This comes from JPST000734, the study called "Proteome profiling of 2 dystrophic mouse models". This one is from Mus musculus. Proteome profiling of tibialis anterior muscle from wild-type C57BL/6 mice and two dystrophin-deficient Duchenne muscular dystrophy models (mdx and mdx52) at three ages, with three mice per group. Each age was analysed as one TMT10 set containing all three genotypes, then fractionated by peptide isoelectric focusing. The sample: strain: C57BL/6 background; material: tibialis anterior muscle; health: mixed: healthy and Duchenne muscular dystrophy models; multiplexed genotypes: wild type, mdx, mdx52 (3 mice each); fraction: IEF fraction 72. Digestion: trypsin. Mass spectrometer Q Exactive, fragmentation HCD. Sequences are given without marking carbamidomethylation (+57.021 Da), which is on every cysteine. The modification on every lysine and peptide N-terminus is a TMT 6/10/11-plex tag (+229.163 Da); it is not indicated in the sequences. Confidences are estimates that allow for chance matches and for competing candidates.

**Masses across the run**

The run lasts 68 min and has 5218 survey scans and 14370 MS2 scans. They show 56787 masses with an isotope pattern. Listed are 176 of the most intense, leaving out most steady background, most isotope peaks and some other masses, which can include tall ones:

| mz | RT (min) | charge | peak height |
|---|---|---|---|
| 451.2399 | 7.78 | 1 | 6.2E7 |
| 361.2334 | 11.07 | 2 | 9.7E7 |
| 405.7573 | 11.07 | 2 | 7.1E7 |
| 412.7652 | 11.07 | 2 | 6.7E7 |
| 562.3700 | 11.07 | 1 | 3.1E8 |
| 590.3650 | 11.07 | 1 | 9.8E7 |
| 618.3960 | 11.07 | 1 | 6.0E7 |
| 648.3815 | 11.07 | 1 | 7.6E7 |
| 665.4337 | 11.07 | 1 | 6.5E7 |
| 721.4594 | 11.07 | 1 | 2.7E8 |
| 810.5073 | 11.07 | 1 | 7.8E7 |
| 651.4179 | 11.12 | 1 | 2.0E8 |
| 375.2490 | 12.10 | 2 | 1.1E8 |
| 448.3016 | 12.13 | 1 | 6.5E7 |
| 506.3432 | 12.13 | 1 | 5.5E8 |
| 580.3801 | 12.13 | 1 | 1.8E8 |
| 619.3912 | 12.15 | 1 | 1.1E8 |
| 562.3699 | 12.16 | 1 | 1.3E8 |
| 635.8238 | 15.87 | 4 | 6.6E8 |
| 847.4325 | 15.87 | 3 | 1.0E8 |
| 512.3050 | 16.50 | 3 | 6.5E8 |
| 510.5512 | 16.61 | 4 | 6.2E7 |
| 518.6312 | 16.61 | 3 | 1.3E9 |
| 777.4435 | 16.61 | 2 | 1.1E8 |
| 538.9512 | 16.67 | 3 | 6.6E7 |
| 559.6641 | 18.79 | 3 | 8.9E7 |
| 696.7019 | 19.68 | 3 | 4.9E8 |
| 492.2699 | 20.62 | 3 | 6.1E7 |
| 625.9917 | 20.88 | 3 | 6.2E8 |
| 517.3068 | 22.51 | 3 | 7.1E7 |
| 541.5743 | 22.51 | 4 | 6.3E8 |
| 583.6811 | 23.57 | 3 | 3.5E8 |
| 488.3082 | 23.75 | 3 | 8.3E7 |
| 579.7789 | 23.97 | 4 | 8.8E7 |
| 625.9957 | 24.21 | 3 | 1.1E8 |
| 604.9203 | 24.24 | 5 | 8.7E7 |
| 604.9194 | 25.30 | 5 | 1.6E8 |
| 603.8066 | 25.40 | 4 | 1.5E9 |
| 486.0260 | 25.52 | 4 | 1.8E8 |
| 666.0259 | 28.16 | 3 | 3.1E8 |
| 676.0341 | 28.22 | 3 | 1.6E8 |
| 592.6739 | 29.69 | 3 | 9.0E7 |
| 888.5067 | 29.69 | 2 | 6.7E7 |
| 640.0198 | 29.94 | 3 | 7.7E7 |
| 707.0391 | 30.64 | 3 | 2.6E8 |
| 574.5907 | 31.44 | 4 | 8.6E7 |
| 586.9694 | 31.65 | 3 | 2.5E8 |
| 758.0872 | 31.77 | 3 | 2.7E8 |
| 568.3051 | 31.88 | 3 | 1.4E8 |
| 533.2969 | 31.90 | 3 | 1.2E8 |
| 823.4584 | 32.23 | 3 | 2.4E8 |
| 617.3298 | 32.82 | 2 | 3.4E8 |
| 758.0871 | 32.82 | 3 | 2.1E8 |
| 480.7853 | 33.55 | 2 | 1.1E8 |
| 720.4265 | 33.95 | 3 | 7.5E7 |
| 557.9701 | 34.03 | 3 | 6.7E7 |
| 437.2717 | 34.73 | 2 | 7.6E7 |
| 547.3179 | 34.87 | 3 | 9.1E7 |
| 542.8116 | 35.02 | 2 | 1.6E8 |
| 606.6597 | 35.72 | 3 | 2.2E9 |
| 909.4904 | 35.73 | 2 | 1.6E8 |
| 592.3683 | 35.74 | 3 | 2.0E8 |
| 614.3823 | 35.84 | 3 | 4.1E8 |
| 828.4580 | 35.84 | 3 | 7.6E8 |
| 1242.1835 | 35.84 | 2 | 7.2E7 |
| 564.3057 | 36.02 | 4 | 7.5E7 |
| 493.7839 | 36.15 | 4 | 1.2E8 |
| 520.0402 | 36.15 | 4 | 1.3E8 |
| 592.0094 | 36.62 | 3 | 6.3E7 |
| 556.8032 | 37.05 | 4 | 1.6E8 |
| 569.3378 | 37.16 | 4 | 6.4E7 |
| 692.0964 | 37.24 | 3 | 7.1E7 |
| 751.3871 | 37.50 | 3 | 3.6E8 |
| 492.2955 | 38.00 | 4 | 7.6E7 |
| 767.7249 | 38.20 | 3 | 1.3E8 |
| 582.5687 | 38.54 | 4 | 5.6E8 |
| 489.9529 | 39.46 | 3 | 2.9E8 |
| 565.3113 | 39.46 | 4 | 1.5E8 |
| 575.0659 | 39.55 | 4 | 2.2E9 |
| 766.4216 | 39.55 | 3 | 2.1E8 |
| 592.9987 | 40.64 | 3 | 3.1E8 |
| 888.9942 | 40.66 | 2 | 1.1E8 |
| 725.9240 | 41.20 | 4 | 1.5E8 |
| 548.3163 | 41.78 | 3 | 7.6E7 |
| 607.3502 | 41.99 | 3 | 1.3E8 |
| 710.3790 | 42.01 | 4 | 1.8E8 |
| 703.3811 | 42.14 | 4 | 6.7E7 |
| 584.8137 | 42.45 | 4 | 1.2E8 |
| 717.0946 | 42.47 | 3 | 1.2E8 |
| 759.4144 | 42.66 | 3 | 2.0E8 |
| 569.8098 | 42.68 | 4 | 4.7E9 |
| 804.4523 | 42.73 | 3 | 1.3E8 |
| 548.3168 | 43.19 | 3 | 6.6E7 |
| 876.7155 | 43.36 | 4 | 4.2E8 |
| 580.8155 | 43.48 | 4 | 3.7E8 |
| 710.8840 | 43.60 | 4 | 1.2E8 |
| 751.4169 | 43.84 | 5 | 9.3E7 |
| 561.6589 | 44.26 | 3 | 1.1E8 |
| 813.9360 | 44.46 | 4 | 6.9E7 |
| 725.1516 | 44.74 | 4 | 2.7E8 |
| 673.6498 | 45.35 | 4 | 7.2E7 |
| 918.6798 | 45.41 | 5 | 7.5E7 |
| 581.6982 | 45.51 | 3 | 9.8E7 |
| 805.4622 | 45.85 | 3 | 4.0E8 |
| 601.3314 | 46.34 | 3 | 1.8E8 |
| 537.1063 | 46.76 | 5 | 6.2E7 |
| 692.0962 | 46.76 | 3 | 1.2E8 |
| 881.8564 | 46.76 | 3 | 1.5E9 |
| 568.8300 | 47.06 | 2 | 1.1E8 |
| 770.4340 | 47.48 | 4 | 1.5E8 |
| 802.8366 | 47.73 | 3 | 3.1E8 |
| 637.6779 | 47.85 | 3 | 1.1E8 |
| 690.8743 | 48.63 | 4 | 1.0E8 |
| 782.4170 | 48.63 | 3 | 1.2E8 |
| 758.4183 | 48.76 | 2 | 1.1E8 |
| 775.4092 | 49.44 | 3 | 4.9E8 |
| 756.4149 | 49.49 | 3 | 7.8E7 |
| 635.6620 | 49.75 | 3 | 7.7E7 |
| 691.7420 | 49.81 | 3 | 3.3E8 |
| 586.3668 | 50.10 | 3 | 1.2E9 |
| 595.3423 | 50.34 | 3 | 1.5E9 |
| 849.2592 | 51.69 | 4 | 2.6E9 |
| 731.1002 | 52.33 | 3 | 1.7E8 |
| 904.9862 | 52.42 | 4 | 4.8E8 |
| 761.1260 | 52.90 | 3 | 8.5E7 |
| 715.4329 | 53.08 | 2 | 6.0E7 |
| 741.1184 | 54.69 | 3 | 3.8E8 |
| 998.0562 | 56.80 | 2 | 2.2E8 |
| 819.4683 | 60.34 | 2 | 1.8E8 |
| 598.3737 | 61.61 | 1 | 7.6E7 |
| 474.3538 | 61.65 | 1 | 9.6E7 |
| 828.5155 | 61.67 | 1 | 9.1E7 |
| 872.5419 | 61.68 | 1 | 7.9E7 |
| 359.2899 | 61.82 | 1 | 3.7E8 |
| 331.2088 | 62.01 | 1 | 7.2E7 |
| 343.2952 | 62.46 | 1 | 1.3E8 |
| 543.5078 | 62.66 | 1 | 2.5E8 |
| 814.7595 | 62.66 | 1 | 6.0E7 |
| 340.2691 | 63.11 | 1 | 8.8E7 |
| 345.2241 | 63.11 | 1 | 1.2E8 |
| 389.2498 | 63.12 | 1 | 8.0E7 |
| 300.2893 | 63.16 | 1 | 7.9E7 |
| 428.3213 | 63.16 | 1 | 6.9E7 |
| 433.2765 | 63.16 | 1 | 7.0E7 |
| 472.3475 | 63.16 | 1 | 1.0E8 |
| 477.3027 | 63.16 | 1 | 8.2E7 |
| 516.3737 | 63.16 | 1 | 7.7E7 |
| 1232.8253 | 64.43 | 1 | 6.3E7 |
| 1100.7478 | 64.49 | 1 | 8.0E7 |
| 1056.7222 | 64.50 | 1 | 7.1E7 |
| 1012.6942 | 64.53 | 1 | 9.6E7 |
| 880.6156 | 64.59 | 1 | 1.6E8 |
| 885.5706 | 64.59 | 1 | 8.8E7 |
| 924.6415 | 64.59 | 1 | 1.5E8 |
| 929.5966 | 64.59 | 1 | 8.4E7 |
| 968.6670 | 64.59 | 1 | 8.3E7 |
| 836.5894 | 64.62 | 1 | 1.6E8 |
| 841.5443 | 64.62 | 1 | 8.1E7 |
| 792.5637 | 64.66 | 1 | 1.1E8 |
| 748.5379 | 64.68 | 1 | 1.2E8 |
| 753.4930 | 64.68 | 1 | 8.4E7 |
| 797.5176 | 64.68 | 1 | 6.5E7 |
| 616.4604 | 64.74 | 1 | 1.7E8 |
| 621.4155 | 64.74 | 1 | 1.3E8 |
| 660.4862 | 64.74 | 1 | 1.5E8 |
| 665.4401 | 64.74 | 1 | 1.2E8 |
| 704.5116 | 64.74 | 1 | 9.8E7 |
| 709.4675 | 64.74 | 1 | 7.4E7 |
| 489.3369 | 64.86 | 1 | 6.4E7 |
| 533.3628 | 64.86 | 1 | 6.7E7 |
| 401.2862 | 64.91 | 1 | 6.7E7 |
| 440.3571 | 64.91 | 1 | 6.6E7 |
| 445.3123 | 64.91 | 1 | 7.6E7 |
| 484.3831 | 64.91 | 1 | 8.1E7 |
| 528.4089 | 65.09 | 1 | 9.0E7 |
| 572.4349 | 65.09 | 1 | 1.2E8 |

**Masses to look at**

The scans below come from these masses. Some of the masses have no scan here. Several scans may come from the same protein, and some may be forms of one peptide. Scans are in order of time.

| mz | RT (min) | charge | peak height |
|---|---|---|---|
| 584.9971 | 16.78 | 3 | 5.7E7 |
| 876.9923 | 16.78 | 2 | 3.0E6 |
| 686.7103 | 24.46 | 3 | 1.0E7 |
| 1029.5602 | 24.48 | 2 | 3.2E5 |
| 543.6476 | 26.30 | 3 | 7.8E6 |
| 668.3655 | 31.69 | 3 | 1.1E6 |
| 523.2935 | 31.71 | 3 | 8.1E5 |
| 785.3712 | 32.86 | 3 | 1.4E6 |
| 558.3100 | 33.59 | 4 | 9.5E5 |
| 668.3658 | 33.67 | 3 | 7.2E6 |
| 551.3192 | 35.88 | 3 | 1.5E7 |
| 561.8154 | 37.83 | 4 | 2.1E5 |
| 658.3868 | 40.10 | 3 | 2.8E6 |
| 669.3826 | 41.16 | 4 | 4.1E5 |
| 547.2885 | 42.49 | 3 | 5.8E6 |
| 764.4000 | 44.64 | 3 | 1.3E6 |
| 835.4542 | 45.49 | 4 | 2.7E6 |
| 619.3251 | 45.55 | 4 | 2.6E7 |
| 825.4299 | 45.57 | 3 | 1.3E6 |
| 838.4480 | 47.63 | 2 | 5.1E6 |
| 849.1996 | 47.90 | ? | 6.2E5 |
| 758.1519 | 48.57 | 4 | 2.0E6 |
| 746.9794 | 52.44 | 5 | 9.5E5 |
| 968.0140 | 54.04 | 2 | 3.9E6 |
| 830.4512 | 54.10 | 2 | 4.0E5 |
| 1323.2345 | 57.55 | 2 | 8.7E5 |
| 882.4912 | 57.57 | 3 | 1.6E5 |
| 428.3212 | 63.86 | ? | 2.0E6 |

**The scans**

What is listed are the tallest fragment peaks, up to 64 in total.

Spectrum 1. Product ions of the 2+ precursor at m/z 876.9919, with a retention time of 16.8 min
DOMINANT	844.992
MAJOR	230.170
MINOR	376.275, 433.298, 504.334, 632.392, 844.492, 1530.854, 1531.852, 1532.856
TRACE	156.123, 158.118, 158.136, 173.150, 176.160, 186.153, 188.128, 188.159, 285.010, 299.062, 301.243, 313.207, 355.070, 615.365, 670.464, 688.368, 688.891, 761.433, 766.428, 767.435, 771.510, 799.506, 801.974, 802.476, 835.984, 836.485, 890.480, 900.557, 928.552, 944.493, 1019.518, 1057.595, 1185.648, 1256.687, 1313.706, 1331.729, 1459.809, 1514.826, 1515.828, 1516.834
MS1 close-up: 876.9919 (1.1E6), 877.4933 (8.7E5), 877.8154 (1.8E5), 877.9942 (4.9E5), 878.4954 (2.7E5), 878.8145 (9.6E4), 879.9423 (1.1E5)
Assignments:
- 376.275: y1 +K
- 433.298: y2 +G
- 504.334: y3 +A
- 632.392: y4 +Q
- 761.433: y5 +E
- 890.480: y6 +E
- 1019.518: y7 +E
- 688.891: y8++ +K
- 615.365: y4-NH3
- 670.464: b2-CH4SO
- 799.506: b3-CH4SO
- 928.552: b4-CH4SO
- 1057.595: b5-CH4SO
- 1185.648: b6-CH4SO
- 1256.687: b7-CH4SO
- 1313.706: b8-CH4SO
- 844.992: p-CH4SO++
- 230.170: cleaved tag
Candidates, best first:
#1 M(ox)KEEEQAGK (very likely)
Source protein: RWD domain-containing protein 1 (Rwdd1, Q9CQK7)

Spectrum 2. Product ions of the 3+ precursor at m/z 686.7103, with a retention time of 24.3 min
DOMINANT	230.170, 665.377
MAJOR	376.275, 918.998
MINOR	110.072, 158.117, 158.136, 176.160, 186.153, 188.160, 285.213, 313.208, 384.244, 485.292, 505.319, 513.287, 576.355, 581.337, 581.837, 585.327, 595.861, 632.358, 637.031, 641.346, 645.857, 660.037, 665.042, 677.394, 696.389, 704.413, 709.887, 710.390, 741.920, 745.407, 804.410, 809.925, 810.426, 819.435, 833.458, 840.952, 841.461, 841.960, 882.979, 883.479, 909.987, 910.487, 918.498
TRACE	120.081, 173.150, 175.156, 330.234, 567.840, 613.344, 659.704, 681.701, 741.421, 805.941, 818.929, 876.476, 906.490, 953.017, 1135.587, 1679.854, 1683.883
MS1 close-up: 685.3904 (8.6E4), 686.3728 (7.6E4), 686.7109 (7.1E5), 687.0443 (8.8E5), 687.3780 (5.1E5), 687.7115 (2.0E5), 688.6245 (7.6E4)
Assignments:
- 376.275: y1 +K
- 505.319: y2 +E
- 576.355: y3 +A
- 704.413: y4 +Q
- 833.458: y5 +E
- 595.861: y6++ +K
- 677.394: y7++ +Y
- 741.421: y8++ +Q
- 805.941: y9++ +E
- 841.461: y10++ +A
- 384.244: b2-CH4SO
- 513.287: b3-CH4SO
- 641.346: b4-CH4SO
- 804.410: b5-CH4SO
- 665.377: p-CH4SO+++
- 230.170: cleaved tag
- 741.920: y8++ isotope
- 841.960: y10++ isotope
Candidates, best first:
#1 M(ox)AEQYKEQAEK (near certain)
Source protein: Myosin-11 (Myh11, O08638)

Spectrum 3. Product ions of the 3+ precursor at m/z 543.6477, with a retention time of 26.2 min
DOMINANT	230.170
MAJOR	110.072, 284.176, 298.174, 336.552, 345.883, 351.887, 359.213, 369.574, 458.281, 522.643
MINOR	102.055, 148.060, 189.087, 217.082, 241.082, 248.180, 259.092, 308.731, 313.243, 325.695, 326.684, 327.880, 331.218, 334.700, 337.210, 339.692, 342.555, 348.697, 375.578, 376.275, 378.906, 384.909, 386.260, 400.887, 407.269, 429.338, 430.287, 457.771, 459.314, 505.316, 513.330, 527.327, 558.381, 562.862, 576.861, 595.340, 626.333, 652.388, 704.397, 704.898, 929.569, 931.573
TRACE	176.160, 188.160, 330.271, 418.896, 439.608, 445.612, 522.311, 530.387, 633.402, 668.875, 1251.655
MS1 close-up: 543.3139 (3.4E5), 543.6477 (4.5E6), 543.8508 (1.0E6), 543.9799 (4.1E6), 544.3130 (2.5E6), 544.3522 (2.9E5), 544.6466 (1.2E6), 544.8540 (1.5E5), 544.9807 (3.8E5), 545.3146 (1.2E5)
Assignments:
- 148.060: y1 +E
- 359.213: b1 +E
- 458.281: b2 +V
- 595.340: b3 +H
- 298.174: b3++
- 348.697: b4++ +T
- 527.327: b5++ +K
- 576.861: b6++ +V
- 633.402: b7++ +I
- 259.092: y2-H2O
- 339.692: b4-H2O++
- 331.218: a1
- 430.287: a2
- 558.381: int(TKV)
- 102.055: immonium E
- 110.072: immonium H
- 230.170: cleaved tag
Candidates, best first:
#1 EVHTKVISEE (near certain)
Source protein: Myosin-4 (Myh4, Q5SX39)

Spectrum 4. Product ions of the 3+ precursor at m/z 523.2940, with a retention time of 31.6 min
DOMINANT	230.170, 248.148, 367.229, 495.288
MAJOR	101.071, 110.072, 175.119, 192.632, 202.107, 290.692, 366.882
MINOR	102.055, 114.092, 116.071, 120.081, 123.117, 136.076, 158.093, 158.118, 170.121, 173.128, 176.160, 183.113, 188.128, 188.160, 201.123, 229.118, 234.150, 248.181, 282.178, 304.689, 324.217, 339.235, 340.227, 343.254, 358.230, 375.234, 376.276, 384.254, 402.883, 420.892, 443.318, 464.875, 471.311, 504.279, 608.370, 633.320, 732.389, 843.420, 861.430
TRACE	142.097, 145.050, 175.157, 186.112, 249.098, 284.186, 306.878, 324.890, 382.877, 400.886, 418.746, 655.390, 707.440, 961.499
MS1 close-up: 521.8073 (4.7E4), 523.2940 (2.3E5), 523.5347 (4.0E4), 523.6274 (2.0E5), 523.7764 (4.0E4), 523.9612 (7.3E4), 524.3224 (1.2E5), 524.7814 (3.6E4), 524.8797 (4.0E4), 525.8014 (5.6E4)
Assignments:
- 175.119: y1 +R
- 375.234: y3 +TV
- 504.279: y4 +E
- 633.320: y5 +E
- 732.389: y6 +V
- 861.430: y7 +E
- 367.229: b1 +H
- 495.288: b2 +Q
- 248.148: b2++
- 608.370: b3 +L
- 304.689: b3++
- 707.440: b4 +V
- 418.746: b5++ +E
- 158.093: y1-NH3
- 843.420: y7-H2O
- 339.235: a1
- 173.128: int(TV-CO)
- 183.113: int(TV-H2O)
- 201.123: int(TV)
- 229.118: int(VE)
- 101.071: immonium Q
- 102.055: immonium E
- 110.072: immonium H
- 230.170: cleaved tag
Candidates, best first:
#1 HQLVEVEETVR (near certain)
Source protein: Tripartite motif-containing protein 72 (Trim72, Q1XH17)

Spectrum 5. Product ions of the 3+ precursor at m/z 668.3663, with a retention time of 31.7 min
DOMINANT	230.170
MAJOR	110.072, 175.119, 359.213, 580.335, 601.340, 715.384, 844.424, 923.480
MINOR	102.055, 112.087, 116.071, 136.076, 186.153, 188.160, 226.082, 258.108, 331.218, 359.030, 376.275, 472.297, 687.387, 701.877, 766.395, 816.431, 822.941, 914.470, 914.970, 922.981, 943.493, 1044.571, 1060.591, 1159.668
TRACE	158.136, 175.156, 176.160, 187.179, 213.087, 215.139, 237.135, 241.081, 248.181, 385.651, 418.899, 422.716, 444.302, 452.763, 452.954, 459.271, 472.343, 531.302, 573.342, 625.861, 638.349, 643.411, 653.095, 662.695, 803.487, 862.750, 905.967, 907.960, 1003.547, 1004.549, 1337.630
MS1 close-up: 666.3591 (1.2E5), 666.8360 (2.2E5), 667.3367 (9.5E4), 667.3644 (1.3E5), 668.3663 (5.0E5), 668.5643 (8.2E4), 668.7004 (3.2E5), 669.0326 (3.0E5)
Assignments:
- 175.119: y1 +R
- 803.487: y4 +E(me)QK
- 459.271: y5++ +N
- 1060.591: y6 +E(me)
- 1159.668: y7 +V
- 580.335: y7++
- 701.877: y9++ +NE
- 766.395: y10++ +E
- 822.941: y11++ +L
- 359.213: b1 +E
- 472.297: b2 +L
- 601.340: b3 +E
- 715.384: b4 +N
- 844.424: b5 +E
- 943.493: b6 +V
- 643.411: y3-NH3
- 331.218: a1
- 444.302: a2
- 573.342: a3
- 687.387: a4
- 816.431: a5
- 662.695: p-NH3+++
- 258.108: int(E(me)N)
- 102.055: immonium E
- 112.087: immonium R-NH3
- 230.170: cleaved tag
Candidates, best first:
#1 ELENEVE(me)NE(me)QKR (very likely)
Source protein: Myosin-4 (Myh4, Q5SX39)

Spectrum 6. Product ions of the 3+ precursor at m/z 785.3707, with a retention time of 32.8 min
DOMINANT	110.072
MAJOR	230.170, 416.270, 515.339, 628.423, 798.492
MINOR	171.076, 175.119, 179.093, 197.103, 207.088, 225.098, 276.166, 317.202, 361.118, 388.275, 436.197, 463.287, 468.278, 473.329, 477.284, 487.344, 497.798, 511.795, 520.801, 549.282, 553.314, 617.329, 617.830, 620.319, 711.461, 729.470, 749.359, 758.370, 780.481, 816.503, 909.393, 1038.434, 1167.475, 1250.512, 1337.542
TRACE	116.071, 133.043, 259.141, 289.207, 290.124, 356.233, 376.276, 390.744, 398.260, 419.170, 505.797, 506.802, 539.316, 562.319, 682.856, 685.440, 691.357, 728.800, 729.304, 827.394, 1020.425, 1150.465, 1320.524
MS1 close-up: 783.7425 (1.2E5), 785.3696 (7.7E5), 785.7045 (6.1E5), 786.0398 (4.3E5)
Assignments:
- 175.119: y1 +R
- 276.166: y2 +T
- 436.197: y3 +C
- 549.282: y4 +L
- 620.319: y5 +A
- 749.359: y6 +E
- 909.393: y7 +C
- 1038.434: y8 +E
- 1167.475: y9 +E
- 317.202: b1 +S
- 416.270: b2 +V
- 515.339: b3 +V
- 628.423: b4 +L
- 729.470: b5 +T
- 816.503: b6 +S
- 477.284: b7++ +H
- 520.801: b8++ +S
- 259.141: y2-NH3
- 419.170: y3-NH3
- 1020.425: y8-H2O
- 1250.512: y10-CH4SO
- 1337.542: y11-CH4SO
- 398.260: b2-H2O
- 711.461: b5-H2O
- 798.492: b6-H2O
- 468.278: b7-H2O++
- 511.795: b8-H2O++
- 289.207: a1
- 388.275: a2
- 487.344: a3
- 197.103: int(SH-CO)
- 207.088: int(SH-H2O)
- 225.098: int(SH)
- 361.118: int(CEA)
- 110.072: immonium H
- 133.043: immonium C(cam)
- 230.170: cleaved tag
Candidates, best first:
#1 SVVLTSHSM(ox)EECEALCTR (near certain)
Source protein: ATP-binding cassette sub-family A member 7 (Abca7, Q91V24) (or a close relative)

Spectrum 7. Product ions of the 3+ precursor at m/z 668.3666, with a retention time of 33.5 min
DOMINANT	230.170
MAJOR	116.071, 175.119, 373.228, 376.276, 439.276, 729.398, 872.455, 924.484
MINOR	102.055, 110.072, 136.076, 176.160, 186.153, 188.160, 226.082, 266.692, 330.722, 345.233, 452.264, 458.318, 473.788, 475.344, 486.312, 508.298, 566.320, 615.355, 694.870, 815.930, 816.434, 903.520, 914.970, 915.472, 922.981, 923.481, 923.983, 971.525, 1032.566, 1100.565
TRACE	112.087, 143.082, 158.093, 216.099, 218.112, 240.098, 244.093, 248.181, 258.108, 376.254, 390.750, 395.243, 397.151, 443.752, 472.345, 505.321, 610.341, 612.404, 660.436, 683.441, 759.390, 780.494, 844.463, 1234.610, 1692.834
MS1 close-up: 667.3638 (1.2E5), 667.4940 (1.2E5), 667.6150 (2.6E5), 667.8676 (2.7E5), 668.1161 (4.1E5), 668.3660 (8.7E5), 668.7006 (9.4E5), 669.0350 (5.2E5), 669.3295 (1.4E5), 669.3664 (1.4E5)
Assignments:
- 175.119: y1 +R
- 266.692: y2++ +K
- 660.436: y3 +Q
- 330.722: y3++
- 395.243: y4++ +E
- 903.520: y5 +N
- 452.264: y5++
- 1032.566: y6 +E
- 566.320: y7++ +V
- 694.870: y9++ +NE(me)
- 759.390: y10++ +E
- 815.930: y11++ +L
- 373.228: b1 +E(me)
- 486.312: b2 +L
- 615.355: b3 +E
- 729.398: b4 +N
- 872.455: b5 +E(me)
- 971.525: b6 +V
- 1100.565: b7 +E
- 158.093: y1-NH3
- 443.752: y5-NH3++
- 345.233: a1
- 458.318: a2
- 844.463: a5
- 216.099: int(EN-CO)
- 226.082: int(EN-H2O)
- 240.098: int(NE(me)-H2O)
- 244.093: int(EN)
- 258.108: int(NE(me))
- 102.055: immonium E
- 112.087: immonium R-NH3
- 230.170: cleaved tag
- 816.434: y11++ isotope
Candidates, best first:
#1 E(me)LENE(me)VENEQKR (very likely)
Source protein: Myosin-4 (Myh4, Q5SX39)

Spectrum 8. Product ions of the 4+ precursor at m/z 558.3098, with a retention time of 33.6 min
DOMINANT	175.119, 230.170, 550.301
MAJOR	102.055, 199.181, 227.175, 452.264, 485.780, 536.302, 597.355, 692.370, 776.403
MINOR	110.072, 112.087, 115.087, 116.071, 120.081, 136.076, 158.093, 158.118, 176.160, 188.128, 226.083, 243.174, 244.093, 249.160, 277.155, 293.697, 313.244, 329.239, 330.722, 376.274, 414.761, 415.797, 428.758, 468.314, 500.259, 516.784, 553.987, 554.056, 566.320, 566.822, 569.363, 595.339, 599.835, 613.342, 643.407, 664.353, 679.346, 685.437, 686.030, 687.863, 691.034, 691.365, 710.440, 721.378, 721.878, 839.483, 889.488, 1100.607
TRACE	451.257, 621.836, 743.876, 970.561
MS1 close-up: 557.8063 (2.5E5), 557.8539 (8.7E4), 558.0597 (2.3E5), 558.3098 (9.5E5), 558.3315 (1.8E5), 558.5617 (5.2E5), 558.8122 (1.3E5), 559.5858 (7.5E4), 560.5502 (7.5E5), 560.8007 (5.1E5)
Against scan 7, the neutral mass is about 227.13 Da heavier. Recurring here: scan 7's y1, y3++, y5++ and y7++.
Assignments:
- 175.119: y1 +R
- 330.722: y3++ +QK
- 452.264: y5++ +NE
- 516.784: y6++ +E
- 566.320: y7++ +V
- 687.863: y9++ +NE
- 329.239: b1 +V
- 243.174: b2++ +R
- 428.758: b5++ +ELE
- 970.561: b6 +N
- 485.780: b6++
- 550.301: b7++ +E
- 599.835: b8++ +V
- 664.353: b9++ +E
- 721.378: b10++ +N
- 158.093: y1-NH3
- 643.407: y3-NH3
- 621.836: y8-H2O++
- 679.346: y9-NH3++
- 743.876: y10-NH3++
- 468.314: b2-NH3
- 597.355: b3-NH3
- 710.440: b4-NH3
- 839.483: b5-NH3
- 554.056: p-NH3++++
- 226.083: int(EN-H2O)
- 244.093: int(EN)
- 102.055: immonium E
- 112.087: immonium R-NH3
- 230.170: cleaved tag
- 566.822: y7++ isotope
- 721.878: b10++ isotope
Candidates, best first:
#1 VRELENEVENEQKR (near certain)
Source protein: Myosin-4 (Myh4, Q5SX39)

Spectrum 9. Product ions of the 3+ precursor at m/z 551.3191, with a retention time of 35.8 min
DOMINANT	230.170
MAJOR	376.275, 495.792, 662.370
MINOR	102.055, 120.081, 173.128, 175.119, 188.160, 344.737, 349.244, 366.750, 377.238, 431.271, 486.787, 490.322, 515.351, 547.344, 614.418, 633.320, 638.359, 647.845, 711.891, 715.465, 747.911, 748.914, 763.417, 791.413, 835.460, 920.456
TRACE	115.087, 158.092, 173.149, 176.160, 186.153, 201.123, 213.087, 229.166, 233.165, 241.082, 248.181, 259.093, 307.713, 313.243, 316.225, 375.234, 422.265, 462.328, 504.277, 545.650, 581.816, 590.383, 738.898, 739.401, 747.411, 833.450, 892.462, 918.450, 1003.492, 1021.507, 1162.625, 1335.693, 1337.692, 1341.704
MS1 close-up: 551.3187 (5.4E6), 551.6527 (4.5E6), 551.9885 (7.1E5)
Assignments:
- 376.275: y1 +K
- 316.225: y3++ +VR
- 366.750: y4++ +T
- 431.271: y5++ +E
- 495.792: y6++ +E
- 1162.625: y8 +GD
- 581.816: y8++
- 638.359: y9++ +L
- 377.238: b1 +F
- 490.322: b2 +L
- 547.344: b3 +G
- 662.370: b4 +D
- 791.413: b5 +E
- 920.456: b6 +E
- 1021.507: b7 +T
- 515.351: y2-NH3
- 614.418: y3-NH3
- 307.713: y3-NH3++
- 715.465: y4-NH3
- 422.265: y5-H2O++
- 486.787: y6-H2O++
- 1003.492: b7-H2O
- 349.244: a1
- 462.328: a2
- 763.417: a5
- 892.462: a6
- 173.128: int(TV-CO)
- 201.123: int(TV)
- 241.082: int(EE-H2O)
- 259.093: int(EE)
- 102.055: immonium E
- 120.081: immonium F
- 230.170: cleaved tag
Candidates, best first:
#1 FLGDEETVRK (near certain)
Source protein: Phosphoglycerate mutase 2 (Pgam2, O70250) (or a close relative)

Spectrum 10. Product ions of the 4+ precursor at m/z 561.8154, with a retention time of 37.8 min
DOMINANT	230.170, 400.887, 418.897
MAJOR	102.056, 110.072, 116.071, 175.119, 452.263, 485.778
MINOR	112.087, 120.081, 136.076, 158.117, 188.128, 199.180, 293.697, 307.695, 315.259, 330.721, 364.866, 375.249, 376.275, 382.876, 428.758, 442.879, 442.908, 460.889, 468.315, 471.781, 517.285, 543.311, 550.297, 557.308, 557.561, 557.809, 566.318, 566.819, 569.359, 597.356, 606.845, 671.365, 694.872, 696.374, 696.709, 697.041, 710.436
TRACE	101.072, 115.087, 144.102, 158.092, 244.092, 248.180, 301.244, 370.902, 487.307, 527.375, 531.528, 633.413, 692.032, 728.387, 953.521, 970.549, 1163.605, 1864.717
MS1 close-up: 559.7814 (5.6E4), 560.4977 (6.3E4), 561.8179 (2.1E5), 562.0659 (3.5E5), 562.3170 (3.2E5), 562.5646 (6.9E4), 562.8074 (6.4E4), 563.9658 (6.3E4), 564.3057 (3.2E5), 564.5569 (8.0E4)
Against scan 8, this peptide measures about 14.02 Da heavier. Shared peaks include scan 8's b5++, b6, b6++, y1, y3++, y5++ and y7++. Shifted by that mass, divided by the ion's charge: scan 8's b7++ to 557.308, b8++ to 606.845, b9++ to 671.365, b10++ to 728.387, y9++ to 694.872.
Assignments:
- 175.119: y1 +R
- 330.721: y3++ +QK
- 452.263: y5++ +NE
- 566.318: y7++ +VE
- 694.872: y9++ +NE(me)
- 307.695: b3++ +VRE
- 428.758: b5++ +LE
- 970.549: b6 +N
- 485.778: b6++
- 557.308: b7++ +E(me)
- 606.845: b8++ +V
- 671.365: b9++ +E
- 728.387: b10++ +N
- 158.092: y1-NH3
- 557.809: y7-NH3++
- 468.315: b2-NH3
- 597.356: b3-NH3
- 710.436: b4-NH3
- 953.521: b6-NH3
- 301.244: a1
- 557.561: p-NH3++++
- 101.072: immonium Q
- 102.056: immonium E
- 112.087: immonium R-NH3
- 230.170: cleaved tag
Candidates, best first:
#1 VRELENE(me)VENEQKR (very likely)
Source protein: Myosin-4 (Myh4, Q5SX39)

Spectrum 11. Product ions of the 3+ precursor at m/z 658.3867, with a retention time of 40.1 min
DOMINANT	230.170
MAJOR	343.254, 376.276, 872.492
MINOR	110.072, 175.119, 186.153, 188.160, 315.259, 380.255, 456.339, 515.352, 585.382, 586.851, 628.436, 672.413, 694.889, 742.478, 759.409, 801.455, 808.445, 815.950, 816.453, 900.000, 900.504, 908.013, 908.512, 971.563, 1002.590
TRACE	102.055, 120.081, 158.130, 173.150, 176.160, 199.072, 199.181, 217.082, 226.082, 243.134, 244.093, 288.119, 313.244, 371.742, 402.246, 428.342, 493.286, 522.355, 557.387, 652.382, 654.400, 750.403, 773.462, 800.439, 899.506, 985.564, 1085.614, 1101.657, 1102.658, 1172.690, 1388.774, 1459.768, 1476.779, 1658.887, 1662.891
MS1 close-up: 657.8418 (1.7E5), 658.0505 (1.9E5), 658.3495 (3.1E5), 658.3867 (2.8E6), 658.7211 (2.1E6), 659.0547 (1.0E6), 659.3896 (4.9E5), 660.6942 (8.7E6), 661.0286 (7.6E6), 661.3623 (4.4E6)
Assignments:
- 376.276: y1 +K
- 380.255: y4++ +NLR
- 1002.590: y6 +NE
- 1101.657: y7 +V
- 1172.690: y8 +A
- 586.851: y8++
- 1388.774: y10 +SE
- 694.889: y10++
- 759.409: y11++ +E
- 815.950: y12++ +L
- 343.254: b1 +L
- 456.339: b2 +L
- 585.382: b3 +E
- 672.413: b4 +S
- 801.455: b5 +E
- 872.492: b6 +A
- 971.563: b7 +V
- 1085.614: b8 +N
- 515.352: y2-NH3
- 628.436: y3-NH3
- 742.478: y4-NH3
- 371.742: y4-NH3++
- 985.564: y6-NH3
- 493.286: y6-NH3++
- 750.403: y11-H2O++
- 654.400: b4-H2O
- 315.259: a1
- 428.342: a2
- 557.387: a3
- 773.462: a5
- 652.382: p-H2O+++
- 199.072: int(ES-H2O)
- 217.082: int(ES)
- 226.082: int(NE-H2O)
- 243.134: int(LE)
- 244.093: int(NE)
- 288.119: int(SEA)
- 102.055: immonium E
- 230.170: cleaved tag
- 816.453: y12++ isotope
- 1102.658: y7 isotope
Candidates, best first:
#1 LLESEAVNENLRK (near certain)
Source protein: Kinesin-like protein KIF21A (Kif21a, Q9QXL2)

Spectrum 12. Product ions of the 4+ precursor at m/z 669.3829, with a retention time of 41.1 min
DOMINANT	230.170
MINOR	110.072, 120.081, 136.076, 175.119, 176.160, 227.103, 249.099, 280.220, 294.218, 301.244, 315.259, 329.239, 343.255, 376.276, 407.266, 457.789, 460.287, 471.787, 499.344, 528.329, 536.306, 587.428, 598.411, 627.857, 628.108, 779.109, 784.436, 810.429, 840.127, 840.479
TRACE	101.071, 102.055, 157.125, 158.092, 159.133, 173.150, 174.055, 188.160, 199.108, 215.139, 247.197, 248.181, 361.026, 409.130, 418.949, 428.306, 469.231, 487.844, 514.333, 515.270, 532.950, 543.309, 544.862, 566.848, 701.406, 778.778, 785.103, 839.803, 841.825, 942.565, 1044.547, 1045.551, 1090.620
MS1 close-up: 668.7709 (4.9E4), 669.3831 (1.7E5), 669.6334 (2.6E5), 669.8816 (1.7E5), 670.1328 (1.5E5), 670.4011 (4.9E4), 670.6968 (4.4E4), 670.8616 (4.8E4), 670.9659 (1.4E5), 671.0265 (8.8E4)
Assignments:
- 175.119: y1 +R
- 460.287: y4 +TIA
- 566.848: y8++
- 810.429: y12++
- 1044.547: y16++
- 587.428: b1 +K
- 294.218: b1++
- 407.266: b3++ +PE
- 942.565: b4 +E
- 471.787: b4++
- 528.329: b5++ +L
- 158.092: y1-NH3
- 457.789: y6-H2O++
- 469.231: int(PEEL)
- 102.055: immonium E
- 230.170: cleaved tag
Candidates, best first:
#1 KPEELPTCESLKDTIAR (very likely)
Source protein: Phosphoglycerate mutase 2 (Pgam2, O70250)

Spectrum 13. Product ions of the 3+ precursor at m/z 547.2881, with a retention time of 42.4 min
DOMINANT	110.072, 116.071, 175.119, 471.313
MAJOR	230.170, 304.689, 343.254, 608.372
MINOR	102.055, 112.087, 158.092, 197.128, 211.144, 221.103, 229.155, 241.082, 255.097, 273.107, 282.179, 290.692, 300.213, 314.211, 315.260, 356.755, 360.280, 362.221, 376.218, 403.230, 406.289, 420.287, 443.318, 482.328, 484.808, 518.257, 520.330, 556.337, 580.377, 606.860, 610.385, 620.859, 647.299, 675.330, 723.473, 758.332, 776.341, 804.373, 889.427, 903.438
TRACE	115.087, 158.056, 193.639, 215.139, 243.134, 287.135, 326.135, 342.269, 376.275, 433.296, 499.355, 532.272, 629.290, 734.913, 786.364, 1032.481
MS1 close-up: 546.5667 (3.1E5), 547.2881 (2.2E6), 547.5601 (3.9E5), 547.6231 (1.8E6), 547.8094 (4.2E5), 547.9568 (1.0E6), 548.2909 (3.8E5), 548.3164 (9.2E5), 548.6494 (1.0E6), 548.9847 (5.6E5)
Assignments:
- 175.119: y1 +R
- 518.257: y4 +AE(me)E
- 647.299: y5 +E
- 776.341: y6 +E
- 889.427: y7 +L
- 1032.481: y8 +E(me)
- 343.254: b1 +I
- 471.313: b2 +Q
- 608.372: b3 +H
- 304.689: b3++
- 376.218: b4++ +E(me)
- 158.092: y1-NH3
- 287.135: y2-NH3
- 629.290: y5-H2O
- 758.332: y6-H2O
- 315.260: a1
- 443.318: a2
- 580.377: a3
- 215.139: int(LE-CO)
- 243.134: int(LE)
- 255.097: int(E(me)E-H2O)
- 273.107: int(E(me)E)
- 102.055: immonium E
- 110.072: immonium H
- 112.087: immonium R-NH3
- 230.170: cleaved tag
Candidates, best first:
#1 IQHE(me)LEEAE(me)ER (toss-up)
#2 LQHE(me)LEEAE(me)ER (toss-up)
The I/L forms fit the peaks equally well.
Source protein: Myosin-4 (Myh4, Q5SX39) (or a close relative)

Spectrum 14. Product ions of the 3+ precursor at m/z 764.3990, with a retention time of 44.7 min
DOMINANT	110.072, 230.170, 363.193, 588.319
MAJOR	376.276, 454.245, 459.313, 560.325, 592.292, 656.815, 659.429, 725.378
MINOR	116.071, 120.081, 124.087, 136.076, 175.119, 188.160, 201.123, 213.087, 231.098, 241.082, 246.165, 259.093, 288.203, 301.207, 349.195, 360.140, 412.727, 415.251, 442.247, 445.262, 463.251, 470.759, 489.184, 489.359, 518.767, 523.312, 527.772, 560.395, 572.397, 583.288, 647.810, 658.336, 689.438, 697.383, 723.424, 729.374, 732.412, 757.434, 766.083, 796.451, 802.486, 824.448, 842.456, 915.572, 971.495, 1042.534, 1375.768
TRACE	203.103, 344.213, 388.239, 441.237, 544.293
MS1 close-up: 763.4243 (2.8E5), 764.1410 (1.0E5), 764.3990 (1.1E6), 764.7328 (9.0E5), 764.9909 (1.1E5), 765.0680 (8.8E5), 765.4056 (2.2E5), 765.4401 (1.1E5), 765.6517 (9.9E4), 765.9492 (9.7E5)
Assignments:
- 376.276: y1 +K
- 523.312: y2 +M(ox)
- 723.424: y4 +SL
- 301.207: b1 +A
- 388.239: b2 +S
- 445.262: b3 +G
- 588.319: b4 +E(me)
- 725.378: b5 +H
- 363.193: b5++
- 824.448: b6 +V
- 412.727: b6++
- 463.251: b7++ +T
- 527.772: b8++ +E
- 592.292: b9++ +E
- 656.815: b10++ +E
- 459.313: y2-CH4SO
- 572.397: y3-CH4SO
- 659.429: y4-CH4SO
- 802.486: y5-CH4SO
- 915.572: y6-CH4SO
- 454.245: b7-H2O++
- 518.767: b8-H2O++
- 583.288: b9-H2O++
- 647.810: b10-H2O++
- 560.325: a4
- 697.383: a5
- 796.451: a6
- 201.123: int(VT)
- 203.103: int(TE-CO)
- 213.087: int(TE-H2O)
- 231.098: int(TE)
- 241.082: int(EE-H2O)
- 259.093: int(EE)
- 360.140: int(TEE)
- 489.184: int(TEEE)
- 110.072: immonium H
- 230.170: cleaved tag
Candidates, best first:
#1 ASGE(me)HVTEEEIE(me)SLM(ox)K (very likely)
Source protein: Troponin C, skeletal muscle (Tnnc2, P20801)

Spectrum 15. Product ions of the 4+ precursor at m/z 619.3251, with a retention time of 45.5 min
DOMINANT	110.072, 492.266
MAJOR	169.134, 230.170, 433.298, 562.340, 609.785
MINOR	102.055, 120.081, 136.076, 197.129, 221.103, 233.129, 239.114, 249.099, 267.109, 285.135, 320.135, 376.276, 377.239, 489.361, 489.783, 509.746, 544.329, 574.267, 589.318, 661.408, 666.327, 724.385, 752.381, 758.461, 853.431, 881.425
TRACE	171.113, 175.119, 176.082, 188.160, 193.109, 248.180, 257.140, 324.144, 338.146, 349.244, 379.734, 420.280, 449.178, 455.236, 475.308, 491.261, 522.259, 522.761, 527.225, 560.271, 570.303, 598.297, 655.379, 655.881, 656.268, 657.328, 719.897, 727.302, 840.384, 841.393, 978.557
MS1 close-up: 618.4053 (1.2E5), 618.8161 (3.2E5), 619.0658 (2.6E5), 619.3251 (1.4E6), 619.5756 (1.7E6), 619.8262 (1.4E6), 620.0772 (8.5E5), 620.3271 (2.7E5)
Assignments:
- 376.276: y1 +K
- 433.298: y2 +G
- 562.340: y3 +E
- 661.408: y4 +V
- 758.461: y5 +P
- 379.734: y5++
- 377.239: b1 +F
- 492.266: b2 +D
- 589.318: b3 +P
- 752.381: b4 +Y
- 881.425: b5 +E
- 509.746: b6++ +H
- 574.267: b7++ +E
- 609.785: b8++ +A
- 666.327: b9++ +L
- 544.329: y3-H2O
- 978.557: y7-H2O
- 489.783: y7-H2O++
- 655.379: y10-H2O++
- 719.897: y11-H2O++
- 657.328: b9-H2O++
- 349.244: a1
- 724.385: a4
- 853.431: a5
- 169.134: int(PV-CO)
- 197.129: int(PV)
- 221.103: int(HT-H2O)
- 239.114: int(HT)
- 249.099: int(EH-H2O)
- 257.140: int(FH-CO)
- 267.109: int(EH)
- 285.135: int(FH)
- 320.135: int(HEA-H2O)
- 338.146: int(HEA)
- 527.225: int(PYEH)
- 656.268: int(PYEHE)
- 727.302: int(PYEHEA)
- 102.055: immonium E
- 110.072: immonium H
- 120.081: immonium F
- 136.076: immonium Y
- 230.170: cleaved tag
- 655.881: y10-H2O++ isotope
Candidates, best first:
#1 FDPYEHEALFHTPVEGK (near certain)
Source protein: GrpE protein homolog 1, mitochondrial (Grpel1, Q99LP6)

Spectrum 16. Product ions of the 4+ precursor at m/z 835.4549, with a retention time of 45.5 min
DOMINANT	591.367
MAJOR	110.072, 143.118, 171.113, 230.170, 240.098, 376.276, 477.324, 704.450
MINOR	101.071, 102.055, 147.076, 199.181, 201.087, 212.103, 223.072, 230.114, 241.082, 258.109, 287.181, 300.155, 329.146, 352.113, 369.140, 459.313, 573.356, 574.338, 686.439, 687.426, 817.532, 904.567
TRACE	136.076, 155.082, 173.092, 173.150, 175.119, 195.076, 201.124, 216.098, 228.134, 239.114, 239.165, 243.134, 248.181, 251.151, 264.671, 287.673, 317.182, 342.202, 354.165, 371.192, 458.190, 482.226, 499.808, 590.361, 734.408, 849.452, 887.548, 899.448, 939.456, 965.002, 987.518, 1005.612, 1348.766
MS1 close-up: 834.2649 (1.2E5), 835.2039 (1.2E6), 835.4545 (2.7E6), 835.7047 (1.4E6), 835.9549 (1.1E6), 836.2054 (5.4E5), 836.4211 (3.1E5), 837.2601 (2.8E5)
Assignments:
- 376.276: y1 +K
- 477.324: y2 +T
- 239.165: y2++
- 591.367: y3 +N
- 704.450: y4 +I
- 817.532: y5 +L
- 904.567: y6 +S
- 1005.612: y7 +T
- 1348.766: y10 +TQN
- 459.313: y2-H2O
- 573.356: y3-H2O
- 574.338: y3-NH3
- 287.181: y3-H2O++
- 287.673: y3-NH3++
- 686.439: y4-H2O
- 687.426: y4-NH3
- 887.548: y6-NH3
- 734.408: y11-H2O++
- 201.124: int(SL)
- 212.103: int(TQ-H2O)
- 216.098: int(NT)
- 228.134: int(VQ)
- 230.114: int(TQ)
- 239.114: int(HT)
- 240.098: int(QE-H2O)
- 243.134: int(EL)
- 251.151: int(LH)
- 258.109: int(QE)
- 300.155: int(LDA)
- 342.202: int(LLD)
- 371.192: int(QEL)
- 101.071: immonium Q
- 102.055: immonium E
- 110.072: immonium H
- 230.170: cleaved tag
Candidates, best first:
#1 EQELLDASERVQLLHTQNTSLINTK (very likely)
Source protein: Myosin-4 (Myh4, Q5SX39) (or a close relative)

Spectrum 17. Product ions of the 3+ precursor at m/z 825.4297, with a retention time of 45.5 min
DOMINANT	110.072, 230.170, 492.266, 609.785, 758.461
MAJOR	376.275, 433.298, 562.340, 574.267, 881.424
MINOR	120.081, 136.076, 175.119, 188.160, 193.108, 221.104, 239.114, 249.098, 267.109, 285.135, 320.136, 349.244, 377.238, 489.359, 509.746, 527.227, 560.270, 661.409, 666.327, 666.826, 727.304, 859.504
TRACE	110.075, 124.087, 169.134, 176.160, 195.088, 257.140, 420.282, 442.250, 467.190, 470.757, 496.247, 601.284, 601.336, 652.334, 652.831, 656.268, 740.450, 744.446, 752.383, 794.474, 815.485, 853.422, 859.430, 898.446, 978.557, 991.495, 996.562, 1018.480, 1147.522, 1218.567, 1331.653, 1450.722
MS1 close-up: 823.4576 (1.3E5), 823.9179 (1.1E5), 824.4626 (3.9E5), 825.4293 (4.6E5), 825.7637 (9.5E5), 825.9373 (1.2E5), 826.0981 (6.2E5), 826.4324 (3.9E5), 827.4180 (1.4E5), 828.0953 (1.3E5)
The same neutral mass as scan 15, in a different charge state and at about the same time. Recurring here: scan 15's b7++, b8++, b9++, y1, y2, y3, y4 and y5.
Assignments:
- 376.275: y1 +K
- 433.298: y2 +G
- 562.340: y3 +E
- 661.409: y4 +V
- 758.461: y5 +P
- 859.504: y6 +T
- 996.562: y7 +H
- 377.238: b1 +F
- 492.266: b2 +D
- 752.383: b4 +PY
- 881.424: b5 +E
- 1018.480: b6 +H
- 509.746: b6++
- 1147.522: b7 +E
- 574.267: b7++
- 1218.567: b8 +A
- 609.785: b8++
- 1331.653: b9 +L
- 666.327: b9++
- 740.450: y5-H2O
- 978.557: y7-H2O
- 349.244: a1
- 221.104: int(HT-H2O)
- 239.114: int(HT)
- 249.098: int(EH-H2O)
- 257.140: int(FH-CO)
- 267.109: int(EH)
- 285.135: int(FH)
- 467.190: int(EHEA)
- 527.227: int(PYEH)
- 656.268: int(PYEHE)
- 727.304: int(PYEHEA)
- 110.072: immonium H
- 120.081: immonium F
- 136.076: immonium Y
- 230.170: cleaved tag
Candidates, best first:
#1 FDPYEHEALFHTPVEGK (near certain)
Source protein: GrpE protein homolog 1, mitochondrial (Grpel1, Q99LP6)

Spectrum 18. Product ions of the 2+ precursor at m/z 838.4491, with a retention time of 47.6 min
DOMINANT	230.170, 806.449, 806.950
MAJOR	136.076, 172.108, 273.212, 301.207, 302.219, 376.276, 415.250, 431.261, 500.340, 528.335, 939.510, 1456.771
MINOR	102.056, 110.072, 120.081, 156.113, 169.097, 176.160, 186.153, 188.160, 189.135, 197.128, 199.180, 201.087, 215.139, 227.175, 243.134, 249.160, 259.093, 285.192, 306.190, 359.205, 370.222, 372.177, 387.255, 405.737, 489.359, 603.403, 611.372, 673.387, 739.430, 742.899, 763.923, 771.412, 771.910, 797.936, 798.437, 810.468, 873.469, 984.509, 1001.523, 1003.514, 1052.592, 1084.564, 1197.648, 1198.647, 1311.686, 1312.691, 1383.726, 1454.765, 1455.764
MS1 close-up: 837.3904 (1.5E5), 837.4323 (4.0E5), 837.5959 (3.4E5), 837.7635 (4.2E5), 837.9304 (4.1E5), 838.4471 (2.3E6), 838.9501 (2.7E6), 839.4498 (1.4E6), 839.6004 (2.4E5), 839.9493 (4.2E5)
Assignments:
- 189.135: y1 +R(me)
- 302.219: y2 +L
- 431.261: y3 +E
- 673.387: y5 +IE
- 873.469: y7 +AE
- 1001.523: y8 +Q
- 301.207: b1 +A
- 415.250: b2 +N
- 528.335: b3 +L
- 1003.514: b7
- 172.108: y1-NH3
- 285.192: y2-NH3
- 984.509: y8-NH3
- 1084.564: y9-CH4SO
- 1197.648: y10-CH4SO
- 1311.686: y11-CH4SO
- 611.372: b4-CH4SO
- 739.430: b5-CH4SO
- 810.468: b6-CH4SO
- 939.510: b7-CH4SO
- 1052.592: b8-CH4SO
- 273.212: a1
- 387.255: a2
- 500.340: a3
- 806.449: p-CH4SO++
- 372.177: int(EIE)
- 102.056: immonium E
- 230.170: cleaved tag
- 806.950: p-CH4SO++ isotope
- 1198.647: y10-CH4SO isotope
- 1312.691: y11-CH4SO isotope
Candidates, best first:
#1 ANLM(ox)QAEIEELR(me) (very likely)
Source protein: Myosin-4 (Myh4, Q5SX39)

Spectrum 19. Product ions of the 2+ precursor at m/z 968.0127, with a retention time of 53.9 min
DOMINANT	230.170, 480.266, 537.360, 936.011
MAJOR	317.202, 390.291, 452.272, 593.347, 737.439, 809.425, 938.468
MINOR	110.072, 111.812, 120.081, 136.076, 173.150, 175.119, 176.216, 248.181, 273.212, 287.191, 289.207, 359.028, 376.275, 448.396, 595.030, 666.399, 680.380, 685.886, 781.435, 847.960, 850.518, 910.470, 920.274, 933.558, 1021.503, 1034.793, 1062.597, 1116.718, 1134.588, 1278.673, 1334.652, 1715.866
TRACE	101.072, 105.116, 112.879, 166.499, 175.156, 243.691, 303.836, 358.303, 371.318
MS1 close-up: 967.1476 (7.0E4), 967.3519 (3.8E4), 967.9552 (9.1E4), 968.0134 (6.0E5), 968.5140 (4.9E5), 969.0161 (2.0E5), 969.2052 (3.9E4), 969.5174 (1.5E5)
Assignments: nothing assigned
Candidates, best first: unassigned

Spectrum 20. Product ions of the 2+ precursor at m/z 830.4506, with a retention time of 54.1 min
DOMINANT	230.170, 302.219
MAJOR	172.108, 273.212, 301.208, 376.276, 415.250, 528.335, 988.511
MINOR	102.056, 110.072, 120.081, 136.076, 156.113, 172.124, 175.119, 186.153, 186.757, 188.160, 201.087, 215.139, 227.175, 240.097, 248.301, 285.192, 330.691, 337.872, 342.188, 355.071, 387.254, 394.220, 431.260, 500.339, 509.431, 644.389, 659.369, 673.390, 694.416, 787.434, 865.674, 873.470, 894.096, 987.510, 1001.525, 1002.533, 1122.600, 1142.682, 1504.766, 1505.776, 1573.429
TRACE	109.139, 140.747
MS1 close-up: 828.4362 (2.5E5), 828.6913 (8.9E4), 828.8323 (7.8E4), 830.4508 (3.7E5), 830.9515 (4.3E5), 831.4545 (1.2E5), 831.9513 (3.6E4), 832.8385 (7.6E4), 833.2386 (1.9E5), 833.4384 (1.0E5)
Against scan 18, this peptide measures about 16.00 Da lighter. The peaks in common include scan 18's b1, b2, b3, y3, y5, y7 and y8. Shifted by that mass: scan 18's b7 to 987.510.
Assignments:
- 175.119: y1 +R
- 431.260: y3 +E(me)L
- 673.390: y5 +IE
- 873.470: y7 +AE
- 1001.525: y8 +Q
- 301.208: b1 +A
- 415.250: b2 +N
- 528.335: b3 +L
- 659.369: b4 +M
- 787.434: b5 +Q
- 987.510: b7 +AE
- 273.212: a1
- 387.254: a2
- 500.339: a3
- 102.056: immonium E
- 230.170: cleaved tag
- 988.511: b7 isotope
- 1002.533: y8 isotope
Candidates, best first:
#1 ANLMQAEIEE(me)LR (toss-up)
#2 ANLMQAEIEELR(me) (long shot)
Positional isomers that this scan does not fully resolve.
Source protein: Myosin-4 (Myh4, Q5SX39)

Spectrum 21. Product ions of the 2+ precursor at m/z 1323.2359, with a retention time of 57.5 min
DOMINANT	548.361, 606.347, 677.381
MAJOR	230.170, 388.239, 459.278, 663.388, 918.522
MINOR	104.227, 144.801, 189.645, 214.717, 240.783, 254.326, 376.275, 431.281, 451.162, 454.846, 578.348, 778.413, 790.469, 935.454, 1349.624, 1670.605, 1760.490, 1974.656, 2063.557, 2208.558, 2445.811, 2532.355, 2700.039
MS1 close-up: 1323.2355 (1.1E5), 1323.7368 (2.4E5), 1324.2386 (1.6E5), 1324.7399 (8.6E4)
Assignments:
- 376.275: y1 +K
- 548.361: y3 +AT
- 663.388: y4 +D
- 778.413: y5 +D
- 388.239: b2 +AS
- 459.278: b3 +A
- 606.347: b4 +F
- 677.381: b5 +A
- 790.469: b6 +L
- 918.522: b7 +Q
- 431.281: a3
- 578.348: a4
- 230.170: cleaved tag
Candidates, best first:
#1 ASAFALQEQPVVNAVIDDATK (near certain)
Source protein: Dihydrolipoyllysine-residue succinyltransferase component of 2-oxoglutarate dehydrogenase complex, mitochondrial (Dlst, Q9D2G2)

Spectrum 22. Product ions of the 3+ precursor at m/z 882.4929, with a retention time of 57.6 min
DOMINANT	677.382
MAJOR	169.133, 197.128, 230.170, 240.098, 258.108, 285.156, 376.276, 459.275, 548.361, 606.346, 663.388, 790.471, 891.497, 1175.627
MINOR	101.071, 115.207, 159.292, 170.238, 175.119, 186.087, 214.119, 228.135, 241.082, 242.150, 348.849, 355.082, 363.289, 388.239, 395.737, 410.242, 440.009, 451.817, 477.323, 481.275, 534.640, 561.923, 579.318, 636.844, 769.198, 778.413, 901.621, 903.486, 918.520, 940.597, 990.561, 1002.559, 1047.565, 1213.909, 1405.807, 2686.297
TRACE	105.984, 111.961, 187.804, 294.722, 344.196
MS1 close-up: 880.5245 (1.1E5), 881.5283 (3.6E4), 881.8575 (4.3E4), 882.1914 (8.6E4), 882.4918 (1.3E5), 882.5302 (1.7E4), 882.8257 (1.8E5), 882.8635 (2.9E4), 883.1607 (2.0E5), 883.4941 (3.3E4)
Same neutral mass as scan 21, at another charge and at about the same time. Recurring here: that scan's b4, b5, b6, b7, y1, y3, y4 and y5.
Assignments:
- 376.276: y1 +K
- 477.323: y2 +T
- 548.361: y3 +A
- 663.388: y4 +D
- 778.413: y5 +D
- 891.497: y6 +I
- 990.561: y7 +V
- 388.239: b2 +AS
- 459.275: b3 +A
- 606.346: b4 +F
- 677.382: b5 +A
- 790.471: b6 +L
- 918.520: b7 +Q
- 1047.565: b8 +E
- 1175.627: b9 +Q
- 579.318: y9-H2O++
- 169.133: int(PV-CO)
- 186.087: int(NA)
- 197.128: int(PV)
- 214.119: int(VN)
- 240.098: int(QE-H2O)
- 242.150: int(LQ)
- 258.108: int(QE)
- 285.156: int(VNA)
- 410.242: int(PVVN)
- 481.275: int(PVVNA)
- 101.071: immonium Q
- 230.170: cleaved tag
Candidates, best first:
#1 ASAFALQEQPVVNAVIDDATK (near certain)
Source protein: Dihydrolipoyllysine-residue succinyltransferase component of 2-oxoglutarate dehydrogenase complex, mitochondrial (Dlst, Q9D2G2)

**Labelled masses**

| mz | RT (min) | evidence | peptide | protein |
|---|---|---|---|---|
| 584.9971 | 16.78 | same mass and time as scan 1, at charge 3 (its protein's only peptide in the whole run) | M(ox)KEEEQAGK | Rwdd1 (rests on one peptide) |
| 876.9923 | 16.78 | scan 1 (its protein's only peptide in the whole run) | M(ox)KEEEQAGK | Rwdd1 (rests on one peptide) |
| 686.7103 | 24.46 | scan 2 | M(ox)AEQYKEQAEK | Myh11 |
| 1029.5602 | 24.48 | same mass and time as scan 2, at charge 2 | M(ox)AEQYKEQAEK | Myh11 |
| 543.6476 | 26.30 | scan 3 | EVHTKVISEE | Myh4 |
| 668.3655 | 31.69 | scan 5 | ELENEVE(me)NE(me)QKR | Myh4 |
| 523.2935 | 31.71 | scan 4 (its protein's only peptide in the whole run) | HQLVEVEETVR | Trim72 (rests on one peptide) |
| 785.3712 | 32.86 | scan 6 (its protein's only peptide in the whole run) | SVVLTSHSM(ox)EECEALCTR | Abca7 (or a close relative) (rests on one peptide) |
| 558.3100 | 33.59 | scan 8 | VRELENEVENEQKR | Myh4 |
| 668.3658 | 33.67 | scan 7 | E(me)LENE(me)VENEQKR | Myh4 |
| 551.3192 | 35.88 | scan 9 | FLGDEETVRK | Pgam2 (or a close relative) |
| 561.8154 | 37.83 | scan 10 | VRELENE(me)VENEQKR | Myh4 |
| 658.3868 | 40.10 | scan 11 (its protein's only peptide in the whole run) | LLESEAVNENLRK | Kif21a (rests on one peptide) |
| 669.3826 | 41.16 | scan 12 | KPEELPTCESLKDTIAR | Pgam2 |
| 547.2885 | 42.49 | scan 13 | IQHE(me)LEEAE(me)ER (I or L uncertain) | Myh4 (or a close relative) |
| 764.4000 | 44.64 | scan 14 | ASGE(me)HVTEEEIE(me)SLM(ox)K | Tnnc2 |
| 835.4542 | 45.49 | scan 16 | EQELLDASERVQLLHTQNTSLINTK | Myh4 (or a close relative) |
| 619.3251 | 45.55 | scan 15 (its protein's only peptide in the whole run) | FDPYEHEALFHTPVEGK | Grpel1 (rests on one peptide) |
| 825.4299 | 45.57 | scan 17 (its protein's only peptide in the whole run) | FDPYEHEALFHTPVEGK | Grpel1 (rests on one peptide) |
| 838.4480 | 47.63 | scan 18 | ANLM(ox)QAEIEELR(me) | Myh4 |
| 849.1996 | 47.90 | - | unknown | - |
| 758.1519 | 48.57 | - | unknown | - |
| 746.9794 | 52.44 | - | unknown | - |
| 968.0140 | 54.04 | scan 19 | unknown | - |
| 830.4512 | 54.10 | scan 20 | ANLMQAEIEE(me)LR (site uncertain) | Myh4 |
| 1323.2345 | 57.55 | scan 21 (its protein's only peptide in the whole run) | ASAFALQEQPVVNAVIDDATK | Dlst (rests on one peptide) |
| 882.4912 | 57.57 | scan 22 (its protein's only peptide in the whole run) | ASAFALQEQPVVNAVIDDATK | Dlst (rests on one peptide) |
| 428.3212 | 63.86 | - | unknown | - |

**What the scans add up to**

- Scans 3, 5, 7, 8, 10, 13, 16, 18 and 20: 6 peptides of Myosin-4 (Myh4, Q5SX39). These scans cover residues 1682-1693, 1707-1731, 1823-1836, 1903-1913 and 1930-1939 of its 1939 residues. 2 of the peptides could also come from a close relative.
- Scans 9 and 12: 2 peptides of Phosphoglycerate mutase 2 (Pgam2, O70250). These scans cover residues 146-162 and 232-241 of its 253 residues. 1 of the peptides could also come from a close relative.